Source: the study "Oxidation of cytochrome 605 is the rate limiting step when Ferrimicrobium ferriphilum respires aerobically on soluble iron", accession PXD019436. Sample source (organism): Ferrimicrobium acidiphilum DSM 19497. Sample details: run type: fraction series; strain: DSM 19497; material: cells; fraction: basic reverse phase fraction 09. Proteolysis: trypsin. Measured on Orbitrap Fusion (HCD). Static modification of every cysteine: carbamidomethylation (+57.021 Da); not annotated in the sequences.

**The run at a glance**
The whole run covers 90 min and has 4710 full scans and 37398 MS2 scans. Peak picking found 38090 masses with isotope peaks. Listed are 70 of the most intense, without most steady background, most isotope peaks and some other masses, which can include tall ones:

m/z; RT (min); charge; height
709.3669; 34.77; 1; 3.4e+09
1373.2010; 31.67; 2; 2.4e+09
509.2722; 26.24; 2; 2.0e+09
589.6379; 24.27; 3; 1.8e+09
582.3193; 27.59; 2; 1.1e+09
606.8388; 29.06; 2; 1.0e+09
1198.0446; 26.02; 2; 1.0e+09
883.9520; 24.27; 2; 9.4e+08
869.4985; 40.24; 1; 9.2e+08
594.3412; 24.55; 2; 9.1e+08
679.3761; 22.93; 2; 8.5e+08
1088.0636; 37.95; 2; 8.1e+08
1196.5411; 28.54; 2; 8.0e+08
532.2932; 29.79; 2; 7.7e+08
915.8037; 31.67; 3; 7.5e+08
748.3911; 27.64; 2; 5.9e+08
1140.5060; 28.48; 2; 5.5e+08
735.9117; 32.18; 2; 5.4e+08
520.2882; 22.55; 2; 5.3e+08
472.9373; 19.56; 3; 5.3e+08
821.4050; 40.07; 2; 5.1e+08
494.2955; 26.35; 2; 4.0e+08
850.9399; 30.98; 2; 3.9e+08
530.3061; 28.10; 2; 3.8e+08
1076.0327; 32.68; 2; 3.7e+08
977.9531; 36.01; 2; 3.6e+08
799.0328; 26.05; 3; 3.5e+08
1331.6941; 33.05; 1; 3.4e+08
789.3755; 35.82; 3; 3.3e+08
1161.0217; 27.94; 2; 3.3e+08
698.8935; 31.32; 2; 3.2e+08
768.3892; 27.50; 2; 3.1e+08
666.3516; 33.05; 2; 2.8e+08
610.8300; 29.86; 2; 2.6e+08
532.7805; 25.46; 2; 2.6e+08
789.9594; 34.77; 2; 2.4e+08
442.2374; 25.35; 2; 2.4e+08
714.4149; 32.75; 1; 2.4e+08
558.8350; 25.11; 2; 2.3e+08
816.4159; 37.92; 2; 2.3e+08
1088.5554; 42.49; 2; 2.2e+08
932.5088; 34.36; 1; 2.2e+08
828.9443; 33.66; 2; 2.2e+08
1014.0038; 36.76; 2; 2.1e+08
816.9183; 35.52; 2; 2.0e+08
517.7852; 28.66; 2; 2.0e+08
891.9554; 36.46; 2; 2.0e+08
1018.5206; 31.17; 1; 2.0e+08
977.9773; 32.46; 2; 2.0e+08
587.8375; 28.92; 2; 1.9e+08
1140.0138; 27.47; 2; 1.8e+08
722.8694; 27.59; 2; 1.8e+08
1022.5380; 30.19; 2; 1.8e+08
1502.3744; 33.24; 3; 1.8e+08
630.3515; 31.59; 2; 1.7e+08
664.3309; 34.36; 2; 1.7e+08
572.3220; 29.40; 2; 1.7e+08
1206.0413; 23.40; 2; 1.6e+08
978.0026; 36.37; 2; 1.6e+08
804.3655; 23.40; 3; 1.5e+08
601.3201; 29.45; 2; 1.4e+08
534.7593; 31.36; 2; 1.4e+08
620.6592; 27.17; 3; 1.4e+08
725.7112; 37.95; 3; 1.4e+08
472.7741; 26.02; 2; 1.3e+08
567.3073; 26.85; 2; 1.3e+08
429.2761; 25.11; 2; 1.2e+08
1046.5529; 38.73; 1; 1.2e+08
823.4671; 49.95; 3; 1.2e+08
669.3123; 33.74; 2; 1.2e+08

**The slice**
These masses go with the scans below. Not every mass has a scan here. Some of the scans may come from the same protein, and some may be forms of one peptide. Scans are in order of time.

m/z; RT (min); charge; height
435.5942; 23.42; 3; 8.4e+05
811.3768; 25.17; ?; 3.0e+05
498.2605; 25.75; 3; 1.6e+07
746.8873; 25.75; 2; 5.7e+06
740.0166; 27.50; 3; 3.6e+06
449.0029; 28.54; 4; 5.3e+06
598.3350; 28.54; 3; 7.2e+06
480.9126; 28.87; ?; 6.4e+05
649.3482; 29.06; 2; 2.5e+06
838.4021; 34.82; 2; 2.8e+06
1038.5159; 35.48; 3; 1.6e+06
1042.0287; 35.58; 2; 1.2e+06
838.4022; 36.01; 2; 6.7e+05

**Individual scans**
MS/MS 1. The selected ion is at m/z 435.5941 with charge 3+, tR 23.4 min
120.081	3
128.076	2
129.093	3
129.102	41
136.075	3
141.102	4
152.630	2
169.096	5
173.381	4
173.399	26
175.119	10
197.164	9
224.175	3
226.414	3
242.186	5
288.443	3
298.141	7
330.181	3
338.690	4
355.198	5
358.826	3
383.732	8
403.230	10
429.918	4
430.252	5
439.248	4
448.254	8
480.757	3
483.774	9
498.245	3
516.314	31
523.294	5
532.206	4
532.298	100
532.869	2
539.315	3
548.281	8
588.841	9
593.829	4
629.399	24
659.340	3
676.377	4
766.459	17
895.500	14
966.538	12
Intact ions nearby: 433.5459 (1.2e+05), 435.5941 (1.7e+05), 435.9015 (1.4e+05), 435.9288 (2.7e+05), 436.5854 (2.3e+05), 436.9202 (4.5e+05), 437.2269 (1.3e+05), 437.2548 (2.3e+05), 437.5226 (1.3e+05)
Best hit: KLPAEHLLVER
Match confidence: 0.99
Assigned peaks:
- 141.102: internal PA-CO
- 169.096: internal PA
- 175.119: y1
- 224.175: b2-H2O
- 242.186: b2
- 298.141: internal PAE
- 330.181: b6-NH3^2+
- 338.690: b6^2+
- 383.732: y6^2+
- 403.230: y3
- 429.918: p-NH3^3+
- 430.252: p-NH3^3+ 13C
- 439.248: y7-H2O^2+
- 448.254: y7^2+
- 483.774: y8^2+
- 516.314: y4
- 523.294: y9-H2O^2+
- 532.298: y9^2+
- 539.315: b5
- 548.281: internal PAEHL
- 588.841: y10^2+
- 629.399: y5
- 676.377: b6
- 766.459: y6
- 895.500: y7
- 966.538: y8

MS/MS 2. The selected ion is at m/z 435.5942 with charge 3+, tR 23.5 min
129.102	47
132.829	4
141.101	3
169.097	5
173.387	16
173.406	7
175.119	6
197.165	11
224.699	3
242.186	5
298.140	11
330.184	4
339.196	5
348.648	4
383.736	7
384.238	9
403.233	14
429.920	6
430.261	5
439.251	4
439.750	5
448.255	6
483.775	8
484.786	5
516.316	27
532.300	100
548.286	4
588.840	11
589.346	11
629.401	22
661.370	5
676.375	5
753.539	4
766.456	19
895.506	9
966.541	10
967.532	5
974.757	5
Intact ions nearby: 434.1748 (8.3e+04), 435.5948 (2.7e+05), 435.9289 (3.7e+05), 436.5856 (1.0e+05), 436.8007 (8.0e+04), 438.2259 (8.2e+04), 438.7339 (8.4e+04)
The same precursor as scan 1 and at about the same time. Recurring here: that scan's y6, y6^2+, y7, y7^2+, y8, y8^2+, y9^2+ and y10^2+.
Best hit: KLPAEHLLVER
Match confidence: 0.99
Assigned peaks:
- 141.101: internal PA-CO
- 169.097: internal PA
- 175.119: y1
- 242.186: b2
- 298.140: internal PAE
- 330.184: b6-NH3^2+
- 383.736: y6^2+
- 403.233: y3
- 429.920: p-NH3^3+
- 439.251: y7-H2O^2+
- 439.750: y7-H2O^2+ 13C
- 448.255: y7^2+
- 483.775: y8^2+
- 516.316: y4
- 532.300: y9^2+
- 548.286: internal PAEHL
- 588.840: y10^2+
- 589.346: y10^2+ 13C
- 629.401: y5
- 661.370: internal PAEHLL
- 676.375: b6
- 766.456: y6
- 895.506: y7
- 966.541: y8

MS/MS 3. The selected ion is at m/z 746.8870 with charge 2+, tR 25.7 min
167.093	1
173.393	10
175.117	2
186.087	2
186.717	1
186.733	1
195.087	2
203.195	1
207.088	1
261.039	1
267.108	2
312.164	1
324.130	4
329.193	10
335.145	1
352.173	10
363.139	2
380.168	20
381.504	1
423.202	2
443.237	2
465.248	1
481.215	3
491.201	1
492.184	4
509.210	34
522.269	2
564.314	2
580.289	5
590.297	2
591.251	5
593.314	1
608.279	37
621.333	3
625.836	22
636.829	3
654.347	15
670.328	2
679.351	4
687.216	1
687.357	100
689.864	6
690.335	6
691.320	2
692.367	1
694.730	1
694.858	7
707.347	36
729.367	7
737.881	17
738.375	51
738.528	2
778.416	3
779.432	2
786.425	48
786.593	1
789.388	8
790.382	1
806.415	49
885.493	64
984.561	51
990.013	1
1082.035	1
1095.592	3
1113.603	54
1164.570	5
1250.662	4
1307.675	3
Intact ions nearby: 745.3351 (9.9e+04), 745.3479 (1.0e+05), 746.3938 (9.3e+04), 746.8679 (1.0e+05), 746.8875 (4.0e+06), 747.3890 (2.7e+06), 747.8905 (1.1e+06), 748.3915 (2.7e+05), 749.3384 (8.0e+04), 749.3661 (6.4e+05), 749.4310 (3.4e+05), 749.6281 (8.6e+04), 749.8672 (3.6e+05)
Best hit: NAGHEVVVPFNPGR
Match confidence: 0.99
Assigned peaks:
- 167.093: internal GH-CO
- 175.117: y1
- 186.087: b2
- 195.087: internal GH
- 267.108: internal HE
- 312.164: y3-NH3
- 324.130: internal GHE
- 329.193: y3
- 352.173: a4
- 363.139: b4-NH3
- 380.168: b4
- 443.237: y4
- 465.248: internal HEVV
- 481.215: a5
- 491.201: b5-H2O
- 492.184: b5-NH3
- 509.210: b5
- 591.251: b6-NH3
- 608.279: b6
- 625.836: y11^2+
- 654.347: y12^2+
- 670.328: y6-NH3
- 679.351: a7
- 687.357: y6
- 689.864: y13^2+
- 707.347: b7
- 737.881: p-H2O^2+
- 738.375: p-NH3^2+
- 778.416: a8
- 786.425: y7
- 789.388: b8-NH3
- 806.415: b8
- 885.493: y8
- 984.561: y9
- 1095.592: y10-H2O
- 1113.603: y10
- 1164.570: b11
- 1250.662: y11
- 1307.675: y12

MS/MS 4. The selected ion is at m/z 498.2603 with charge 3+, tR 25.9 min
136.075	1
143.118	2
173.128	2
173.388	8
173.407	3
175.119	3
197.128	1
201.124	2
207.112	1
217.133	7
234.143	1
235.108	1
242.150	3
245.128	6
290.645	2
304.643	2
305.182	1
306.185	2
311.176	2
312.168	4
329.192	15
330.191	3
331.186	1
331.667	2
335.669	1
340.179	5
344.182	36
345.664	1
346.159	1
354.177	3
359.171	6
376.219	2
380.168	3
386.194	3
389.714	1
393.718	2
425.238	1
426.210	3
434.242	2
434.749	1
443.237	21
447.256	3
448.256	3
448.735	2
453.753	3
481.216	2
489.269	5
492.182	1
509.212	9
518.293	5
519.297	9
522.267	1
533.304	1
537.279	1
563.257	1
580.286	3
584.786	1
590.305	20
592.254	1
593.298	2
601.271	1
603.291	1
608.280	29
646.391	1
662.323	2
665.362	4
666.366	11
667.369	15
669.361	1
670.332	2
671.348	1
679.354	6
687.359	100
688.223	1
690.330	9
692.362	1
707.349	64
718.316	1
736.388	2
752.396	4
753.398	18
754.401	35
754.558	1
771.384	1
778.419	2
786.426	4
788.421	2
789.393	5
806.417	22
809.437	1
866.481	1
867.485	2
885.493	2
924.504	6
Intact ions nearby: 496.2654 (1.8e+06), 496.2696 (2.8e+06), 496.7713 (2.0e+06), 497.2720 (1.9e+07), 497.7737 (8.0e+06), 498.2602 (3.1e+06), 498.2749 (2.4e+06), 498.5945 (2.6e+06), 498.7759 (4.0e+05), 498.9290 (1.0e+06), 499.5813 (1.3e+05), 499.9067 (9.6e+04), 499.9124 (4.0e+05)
Same neutral mass as scan 3, at another charge and at about the same time. The peaks in common include scan 3's b7, b8, y1, y3, y4, y6, y7 and y8.
Best hit: NAGHEVVVPFNPGR
Match confidence: 0.99
Assigned peaks:
- 175.119: y1
- 197.128: internal VP
- 217.133: internal PF-CO
- 245.128: internal PF
- 304.643: b6^2+
- 312.168: y3-NH3
- 329.192: y3
- 335.669: y6-NH3^2+
- 344.182: y6^2+
- 345.664: b7-NH3^2+
- 354.177: b7^2+
- 359.171: internal PFN
- 380.168: b4
- 393.718: y7^2+
- 426.210: y4-NH3
- 443.237: y4
- 481.216: a5
- 492.182: b5-NH3
- 509.212: b5
- 580.286: a6
- 590.305: y5
- 608.280: b6
- 670.332: y6-NH3
- 679.354: a7
- 687.359: y6
- 690.330: b7-NH3
- 707.349: b7
- 778.419: a8
- 786.426: y7
- 789.393: b8-NH3
- 806.417: b8
- 885.493: y8
Probable second peptide in the scan: AGLSFAAAASK (2+), giving y2 234.143, b3 242.150, y3 305.182, y4 376.219, y5 447.256, y6 518.293, y7 665.362, y8 752.396

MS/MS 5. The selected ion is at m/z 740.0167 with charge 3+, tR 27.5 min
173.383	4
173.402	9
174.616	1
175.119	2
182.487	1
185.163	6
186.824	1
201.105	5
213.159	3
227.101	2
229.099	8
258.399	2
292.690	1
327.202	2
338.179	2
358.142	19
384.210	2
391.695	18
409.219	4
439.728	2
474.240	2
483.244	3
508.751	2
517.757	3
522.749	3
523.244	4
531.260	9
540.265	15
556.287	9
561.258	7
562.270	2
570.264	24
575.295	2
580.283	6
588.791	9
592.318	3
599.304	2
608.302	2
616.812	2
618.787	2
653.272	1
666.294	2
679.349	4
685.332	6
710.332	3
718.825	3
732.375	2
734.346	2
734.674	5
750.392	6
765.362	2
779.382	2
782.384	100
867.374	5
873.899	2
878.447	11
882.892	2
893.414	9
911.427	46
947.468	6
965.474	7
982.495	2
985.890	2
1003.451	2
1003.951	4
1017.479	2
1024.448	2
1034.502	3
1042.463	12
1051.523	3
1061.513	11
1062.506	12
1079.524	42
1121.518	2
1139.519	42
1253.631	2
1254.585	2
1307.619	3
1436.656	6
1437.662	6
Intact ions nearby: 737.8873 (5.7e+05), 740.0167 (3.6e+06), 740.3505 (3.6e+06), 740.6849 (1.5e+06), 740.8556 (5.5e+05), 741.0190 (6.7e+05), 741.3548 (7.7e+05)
Best hit: VLNQHSAQSNPMEPEFAYR
Match confidence: 0.99
Assigned peaks:
- 175.119: y1
- 185.163: a2
- 201.105: internal PM-CO
- 213.159: b2
- 227.101: internal EP
- 229.099: internal PM
- 327.202: b3
- 338.179: y2
- 358.142: internal PME
- 391.695: y6^2+
- 409.219: y3
- 439.728: b8^2+
- 474.240: b9-H2O^2+
- 483.244: b9^2+
- 531.260: b10-H2O^2+
- 540.265: b10^2+
- 556.287: y4
- 561.258: y9-H2O^2+
- 570.264: y9^2+
- 575.295: b5-NH3
- 580.283: b11-NH3^2+
- 588.791: b11^2+
- 592.318: b5
- 679.349: b6
- 685.332: y5
- 718.825: b13^2+
- 732.375: b7-H2O
- 734.346: p-NH3^3+
- 734.674: p-NH3^3+ 13C
- 750.392: b7
- 765.362: y6-NH3
- 782.384: y6
- 878.447: b8
- 893.414: y7-H2O
- 911.427: y7
- 947.468: b9-H2O
- 965.474: b9
- 1003.451: y17^2+
- 1003.951: y17^2+ 13C
- 1024.448: y8-H2O
- 1042.463: y8
- 1051.523: a10
- 1061.513: b10-H2O
- 1062.506: b10-NH3
- 1079.524: b10
- 1121.518: y9-H2O
- 1139.519: y9
- 1307.619: b12
- 1436.656: b13
- 1437.662: b13 13C

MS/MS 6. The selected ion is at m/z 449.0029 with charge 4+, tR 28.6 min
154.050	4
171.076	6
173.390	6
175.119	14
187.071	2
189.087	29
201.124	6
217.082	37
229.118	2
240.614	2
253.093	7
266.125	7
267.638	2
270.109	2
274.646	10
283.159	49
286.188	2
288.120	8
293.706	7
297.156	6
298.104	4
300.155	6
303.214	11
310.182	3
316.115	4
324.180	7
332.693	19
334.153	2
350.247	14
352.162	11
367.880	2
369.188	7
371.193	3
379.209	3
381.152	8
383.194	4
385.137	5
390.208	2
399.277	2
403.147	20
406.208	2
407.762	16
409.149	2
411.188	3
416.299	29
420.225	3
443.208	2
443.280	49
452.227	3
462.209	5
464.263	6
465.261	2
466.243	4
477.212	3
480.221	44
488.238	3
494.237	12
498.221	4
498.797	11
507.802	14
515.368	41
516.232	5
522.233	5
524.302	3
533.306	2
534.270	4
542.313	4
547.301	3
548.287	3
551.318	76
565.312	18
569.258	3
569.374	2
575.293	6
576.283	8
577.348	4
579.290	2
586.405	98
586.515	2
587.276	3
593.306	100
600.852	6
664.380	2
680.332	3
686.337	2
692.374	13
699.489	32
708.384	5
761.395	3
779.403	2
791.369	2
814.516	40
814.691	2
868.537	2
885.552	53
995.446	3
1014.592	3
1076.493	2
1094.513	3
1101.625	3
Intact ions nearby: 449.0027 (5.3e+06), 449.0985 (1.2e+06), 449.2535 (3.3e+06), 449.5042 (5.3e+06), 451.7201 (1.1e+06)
Best hit: VDHQLVSEADIAVLKR
Match confidence: 0.99
Assigned peaks:
- 175.119: y1
- 187.071: internal AD
- 189.087: internal SE-CO
- 201.124: internal DI-CO
- 217.082: internal SE
- 229.118: internal DI
- 240.614: b4^2+
- 253.093: internal DH
- 266.125: internal HQ
- 270.109: internal SEA-H2O
- 286.188: y2-NH3
- 288.120: internal SEA
- 293.706: y5^2+
- 297.156: b5^2+
- 298.104: internal EAD-H2O
- 300.155: internal ADI
- 303.214: y2
- 316.115: internal EAD
- 334.153: b3-H2O
- 350.247: y6^2+
- 352.162: b3
- 367.880: y10^3+
- 371.193: internal ADIA
- 379.209: internal HQL
- 381.152: internal DHQ
- 390.208: b7^2+
- 403.147: internal SEAD
- 407.762: y7^2+
- 416.299: y3
- 443.280: y8^2+
- 452.227: a4
- 462.209: b4-H2O
- 480.221: b4
- 494.237: internal DHQL
- 498.797: y9-H2O^2+
- 507.802: y9^2+
- 515.368: y4
- 542.313: y10-H2O^2+
- 551.318: y10^2+
- 565.312: y15^3+
- 569.374: y5-NH3
- 575.293: b5-H2O
- 576.283: b5-NH3
- 586.405: y5
- 593.306: b5
- 600.852: y11^2+
- 664.380: a6
- 692.374: b6
- 699.489: y6
- 761.395: b7-H2O
- 779.403: b7
- 814.516: y7
- 885.552: y8
- 1014.592: y9
- 1076.493: b10-H2O
- 1094.513: b10
- 1101.625: y10

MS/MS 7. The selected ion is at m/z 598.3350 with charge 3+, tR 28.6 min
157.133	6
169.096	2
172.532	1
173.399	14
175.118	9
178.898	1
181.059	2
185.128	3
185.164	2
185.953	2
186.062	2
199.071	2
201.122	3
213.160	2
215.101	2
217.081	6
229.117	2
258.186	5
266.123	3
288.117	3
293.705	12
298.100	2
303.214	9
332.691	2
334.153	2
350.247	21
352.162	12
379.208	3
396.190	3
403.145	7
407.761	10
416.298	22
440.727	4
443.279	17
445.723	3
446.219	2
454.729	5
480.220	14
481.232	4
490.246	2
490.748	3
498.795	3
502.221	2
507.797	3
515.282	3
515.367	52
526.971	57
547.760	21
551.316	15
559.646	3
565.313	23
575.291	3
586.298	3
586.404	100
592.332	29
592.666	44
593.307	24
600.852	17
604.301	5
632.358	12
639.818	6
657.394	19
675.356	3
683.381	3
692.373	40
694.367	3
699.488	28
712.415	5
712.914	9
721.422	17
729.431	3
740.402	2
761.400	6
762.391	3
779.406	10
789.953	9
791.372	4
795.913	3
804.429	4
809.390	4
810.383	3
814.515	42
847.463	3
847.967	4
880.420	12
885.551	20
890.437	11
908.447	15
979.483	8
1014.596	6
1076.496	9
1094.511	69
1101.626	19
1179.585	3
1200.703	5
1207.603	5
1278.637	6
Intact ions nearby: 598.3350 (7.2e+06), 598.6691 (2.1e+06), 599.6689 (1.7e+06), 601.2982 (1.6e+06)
The same neutral mass as scan 6, in a different charge state and at about the same time. Shared peaks include that scan's y7^2+, y8, y8^2+, y9, y9^2+, y10, y10^2+ and y11^2+.
Best hit: VDHQLVSEADIAVLKR
Match confidence: 0.99
Assigned peaks:
- 157.133: internal IA-CO
- 175.118: y1
- 185.128: internal IA
- 185.164: internal LV-CO
- 199.071: internal SE-H2O
- 201.122: internal DI-CO
- 213.160: internal LV
- 215.101: b2
- 217.081: internal SE
- 229.117: internal DI
- 258.186: y4^2+
- 266.123: internal HQ
- 288.117: internal SEA
- 293.705: y5^2+
- 303.214: y2
- 334.153: b3-H2O
- 350.247: y6^2+
- 352.162: b3
- 379.208: internal HQL
- 403.145: internal SEAD
- 407.761: y7^2+
- 416.298: y3
- 443.279: y8^2+
- 445.723: b8-H2O^2+
- 446.219: b8-NH3^2+
- 454.729: b8^2+
- 480.220: b4
- 490.246: b9^2+
- 490.748: b9^2+ 13C
- 498.795: y9-H2O^2+
- 507.797: y9^2+
- 515.367: y4
- 526.971: y14^3+
- 547.760: b10^2+
- 551.316: y10^2+
- 565.313: a5
- 575.291: b5-H2O
- 586.404: y5
- 592.332: p-H2O^3+
- 592.666: p-NH3^3+
- 593.307: b5
- 600.852: y11^2+
- 604.301: b11^2+
- 639.818: b12^2+
- 657.394: y12^2+
- 692.373: b6
- 699.488: y6
- 712.415: y13-H2O^2+
- 712.914: y13-NH3^2+
- 721.422: y13^2+
- 761.400: b7-H2O
- 779.406: b7
- 789.953: y14^2+
- 814.515: y7
- 847.463: y15^2+
- 847.967: y15^2+ 13C
- 885.551: y8
- 890.437: b8-H2O
- 908.447: b8
- 979.483: b9
- 1014.596: y9
- 1076.496: b10-H2O
- 1094.511: b10
- 1101.626: y10
- 1200.703: y11
- 1207.603: b11
- 1278.637: b12

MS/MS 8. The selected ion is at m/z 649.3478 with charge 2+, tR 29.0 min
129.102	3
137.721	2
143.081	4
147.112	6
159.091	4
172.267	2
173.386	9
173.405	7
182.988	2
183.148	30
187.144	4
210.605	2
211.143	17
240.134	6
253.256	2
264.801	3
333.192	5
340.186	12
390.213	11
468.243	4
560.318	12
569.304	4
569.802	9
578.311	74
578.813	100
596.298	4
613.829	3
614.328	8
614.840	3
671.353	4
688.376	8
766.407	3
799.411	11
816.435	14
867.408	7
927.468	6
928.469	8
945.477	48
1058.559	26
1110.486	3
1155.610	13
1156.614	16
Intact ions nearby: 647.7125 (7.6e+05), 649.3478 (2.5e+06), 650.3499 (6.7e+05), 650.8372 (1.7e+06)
Best hit: AAPLEQQGLGWK
Match confidence: 0.99
Assigned peaks:
- 129.102: y1-H2O
- 143.081: b2
- 147.112: y1
- 159.091: immonium W
- 183.148: internal PL-CO
- 211.143: internal PL
- 240.134: b3
- 333.192: y2
- 340.186: internal PLE
- 390.213: y3
- 468.243: internal PLEQ
- 560.318: y5
- 569.304: y10-H2O^2+
- 569.802: y10-NH3^2+
- 578.311: y10^2+
- 578.813: y10^2+ 13C
- 613.829: y11^2+
- 671.353: y6-NH3
- 688.376: y6
- 799.411: y7-NH3
- 816.435: y7
- 927.468: y8-H2O
- 945.477: y8
- 1058.559: y9
- 1155.610: y10
- 1156.614: y10 13C

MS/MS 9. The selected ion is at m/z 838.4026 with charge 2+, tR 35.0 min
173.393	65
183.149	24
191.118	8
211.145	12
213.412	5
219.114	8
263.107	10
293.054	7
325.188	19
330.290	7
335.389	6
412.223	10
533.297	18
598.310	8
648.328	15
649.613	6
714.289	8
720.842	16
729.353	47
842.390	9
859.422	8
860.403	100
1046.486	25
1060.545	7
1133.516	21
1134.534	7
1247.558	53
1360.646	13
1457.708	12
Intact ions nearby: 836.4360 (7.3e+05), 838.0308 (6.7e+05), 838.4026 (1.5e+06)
Best hit: FAPINSWPDN(deam)ASLDK
Match confidence: 0.99
Assigned peaks:
- 183.149: internal PI-CO
- 191.118: a2
- 211.145: internal PI
- 219.114: b2
- 325.188: internal PIN
- 412.223: internal PINS
- 533.297: y5
- 648.328: y6
- 720.842: y13-NH3^2+
- 729.353: y13^2+
- 842.390: y8-H2O
- 860.403: y8
- 1046.486: y9
- 1133.516: y10
- 1247.558: y11
- 1360.646: y12
- 1457.708: y13

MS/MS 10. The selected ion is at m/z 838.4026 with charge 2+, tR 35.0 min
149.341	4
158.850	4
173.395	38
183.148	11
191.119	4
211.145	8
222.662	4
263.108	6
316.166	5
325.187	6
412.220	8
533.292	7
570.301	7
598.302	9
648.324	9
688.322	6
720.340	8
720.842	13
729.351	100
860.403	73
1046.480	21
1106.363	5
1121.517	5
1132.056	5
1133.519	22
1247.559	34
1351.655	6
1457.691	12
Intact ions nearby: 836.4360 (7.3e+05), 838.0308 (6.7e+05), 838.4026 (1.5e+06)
The same precursor as scan 9 and at about the same time. The peaks in common include scan 9's y5, y6, y8, y9, y10, y11, y13 and y13^2+.
Best hit: FAPINSWPDN(deam)ASLDK
Match confidence: 0.98
Assigned peaks:
- 183.148: internal PI-CO
- 191.119: a2
- 211.145: internal PI
- 316.166: b3
- 325.187: internal PIN
- 412.220: internal PINS
- 533.292: y5
- 598.302: internal PINSW
- 648.324: y6
- 720.340: y13-H2O^2+
- 720.842: y13-NH3^2+
- 729.351: y13^2+
- 860.403: y8
- 1046.480: y9
- 1133.519: y10
- 1247.559: y11
- 1457.691: y13

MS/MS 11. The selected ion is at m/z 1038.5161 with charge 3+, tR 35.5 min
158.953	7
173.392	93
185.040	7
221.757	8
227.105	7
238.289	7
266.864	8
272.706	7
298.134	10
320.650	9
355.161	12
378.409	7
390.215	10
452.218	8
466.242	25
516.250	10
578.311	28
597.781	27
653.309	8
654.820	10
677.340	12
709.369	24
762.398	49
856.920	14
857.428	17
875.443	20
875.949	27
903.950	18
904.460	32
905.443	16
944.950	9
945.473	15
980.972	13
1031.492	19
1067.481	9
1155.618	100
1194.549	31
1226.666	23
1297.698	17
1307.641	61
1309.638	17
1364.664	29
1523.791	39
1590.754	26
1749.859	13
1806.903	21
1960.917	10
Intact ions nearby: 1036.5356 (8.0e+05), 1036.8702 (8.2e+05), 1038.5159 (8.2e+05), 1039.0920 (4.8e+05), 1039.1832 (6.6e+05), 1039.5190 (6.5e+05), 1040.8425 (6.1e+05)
Compared with scan 8, the neutral mass is about 1815.85 Da heavier. Shared peaks include that scan's y3, y8, y10 and y10^2+.
Best hit: THGAVPNPEQYIGPEPEAAPLEQQGLGWK
Match confidence: 0.90
Assigned peaks:
- 227.105: internal PE
- 355.161: internal PEQ
- 390.215: y3
- 452.218: b9^2+
- 466.242: b5
- 516.250: b10^2+
- 578.311: y10^2+
- 597.781: b11^2+
- 677.340: b7
- 762.398: y14^2+
- 875.443: y16^2+
- 875.949: y16^2+ 13C
- 903.950: y17^2+
- 904.460: y17^2+ 13C
- 945.473: y8
- 1031.492: b10
- 1155.618: y10
- 1194.549: b11
- 1226.666: y11
- 1297.698: y12
- 1307.641: b12
- 1364.664: b13
- 1523.791: y14
- 1590.754: b15
- 1806.903: y17

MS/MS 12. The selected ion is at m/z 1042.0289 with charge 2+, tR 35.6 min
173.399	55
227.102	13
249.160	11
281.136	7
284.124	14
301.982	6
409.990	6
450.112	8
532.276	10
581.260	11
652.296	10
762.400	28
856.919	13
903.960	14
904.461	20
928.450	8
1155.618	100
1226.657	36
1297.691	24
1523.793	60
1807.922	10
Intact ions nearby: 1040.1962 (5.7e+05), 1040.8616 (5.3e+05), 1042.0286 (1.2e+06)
Relative to scan 11, this peptide measures about 1030.48 Da lighter. Shared peaks include that scan's y10, y11, y12, y14, y14^2+ and y17^2+.
Best hit: YIGPEPEAAPLEQQGLGWK
Match confidence: 0.90
Assigned peaks:
- 227.102: internal PE
- 249.160: a2
- 284.124: internal GPE
- 762.400: y14^2+
- 903.960: y17^2+
- 904.461: y17^2+ 13C
- 928.450: b9
- 1155.618: y10
- 1226.657: y11
- 1297.691: y12
- 1523.793: y14

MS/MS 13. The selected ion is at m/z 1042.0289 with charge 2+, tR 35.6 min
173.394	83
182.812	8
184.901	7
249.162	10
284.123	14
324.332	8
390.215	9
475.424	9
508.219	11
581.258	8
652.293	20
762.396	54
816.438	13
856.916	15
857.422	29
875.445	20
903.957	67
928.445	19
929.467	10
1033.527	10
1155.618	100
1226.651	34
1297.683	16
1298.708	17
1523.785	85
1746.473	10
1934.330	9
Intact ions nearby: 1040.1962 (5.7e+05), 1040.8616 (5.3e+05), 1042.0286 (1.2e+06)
The same precursor as scan 12 and at about the same time. The peaks in common include scan 12's b9, y10, y11, y12, y14, y14^2+ and y17^2+.
Best hit: YIGPEPEAAPLEQQGLGWK
Match confidence: 0.90
Assigned peaks:
- 249.162: a2
- 284.123: internal GPE
- 390.215: y3
- 762.396: y14^2+
- 816.438: y7
- 875.445: y16^2+
- 903.957: y17^2+
- 928.445: b9
- 1155.618: y10
- 1226.651: y11
- 1297.683: y12
- 1523.785: y14

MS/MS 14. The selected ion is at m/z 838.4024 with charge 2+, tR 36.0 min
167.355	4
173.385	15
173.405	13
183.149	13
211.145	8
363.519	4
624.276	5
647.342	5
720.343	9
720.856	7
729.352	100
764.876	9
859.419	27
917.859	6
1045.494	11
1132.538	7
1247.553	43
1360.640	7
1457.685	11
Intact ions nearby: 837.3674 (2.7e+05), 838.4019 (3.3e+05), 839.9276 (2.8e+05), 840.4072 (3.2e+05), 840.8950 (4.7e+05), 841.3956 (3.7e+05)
The same precursor as scan 9. A modification may sit on another residue here, which would move the fragments between the two sites. Shared peaks include scan 9's y11, y12, y13 and y13^2+.
Best hit: FAPIN(deam)SWPDNASLDK
Match confidence: 0.99
Assigned peaks:
- 183.149: internal PI-CO
- 211.145: internal PI
- 624.276: y11^2+
- 647.342: y6
- 720.343: y13-H2O^2+
- 729.352: y13^2+
- 764.876: y14^2+
- 859.419: y8
- 1045.494: y9
- 1132.538: y10
- 1247.553: y11
- 1360.640: y12
- 1457.685: y13

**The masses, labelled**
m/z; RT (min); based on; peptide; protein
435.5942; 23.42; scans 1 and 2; KLPAEHLLVER; katG
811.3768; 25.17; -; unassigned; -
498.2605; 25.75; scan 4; NAGHEVVVPFNPGR; katG
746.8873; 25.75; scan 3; NAGHEVVVPFNPGR; katG
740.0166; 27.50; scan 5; VLNQHSAQSNPMEPEFAYR; katG
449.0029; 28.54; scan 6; VDHQLVSEADIAVLKR; katG
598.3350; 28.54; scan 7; VDHQLVSEADIAVLKR; katG
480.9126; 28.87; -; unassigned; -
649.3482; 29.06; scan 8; AAPLEQQGLGWK; katG
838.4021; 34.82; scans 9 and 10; FAPINSWPDN(deam)ASLDK; katG
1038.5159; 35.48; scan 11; THGAVPNPEQYIGPEPEAAPLEQQGLGWK; katG
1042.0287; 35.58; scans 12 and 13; YIGPEPEAAPLEQQGLGWK; katG
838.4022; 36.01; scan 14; FAPIN(deam)SWPDNASLDK; katG

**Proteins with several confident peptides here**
- Scans 1, 2, 3, 4, 5, 6, 7, 8, 9, 10, 11, 12, 13 and 14: 8 peptides of Catalase-peroxidase (katG, A0A0D8FQQ1). These scans cover residues 36-54, 118-132, 265-293, 438-453, 550-563 and 595-605 of its 733 residues.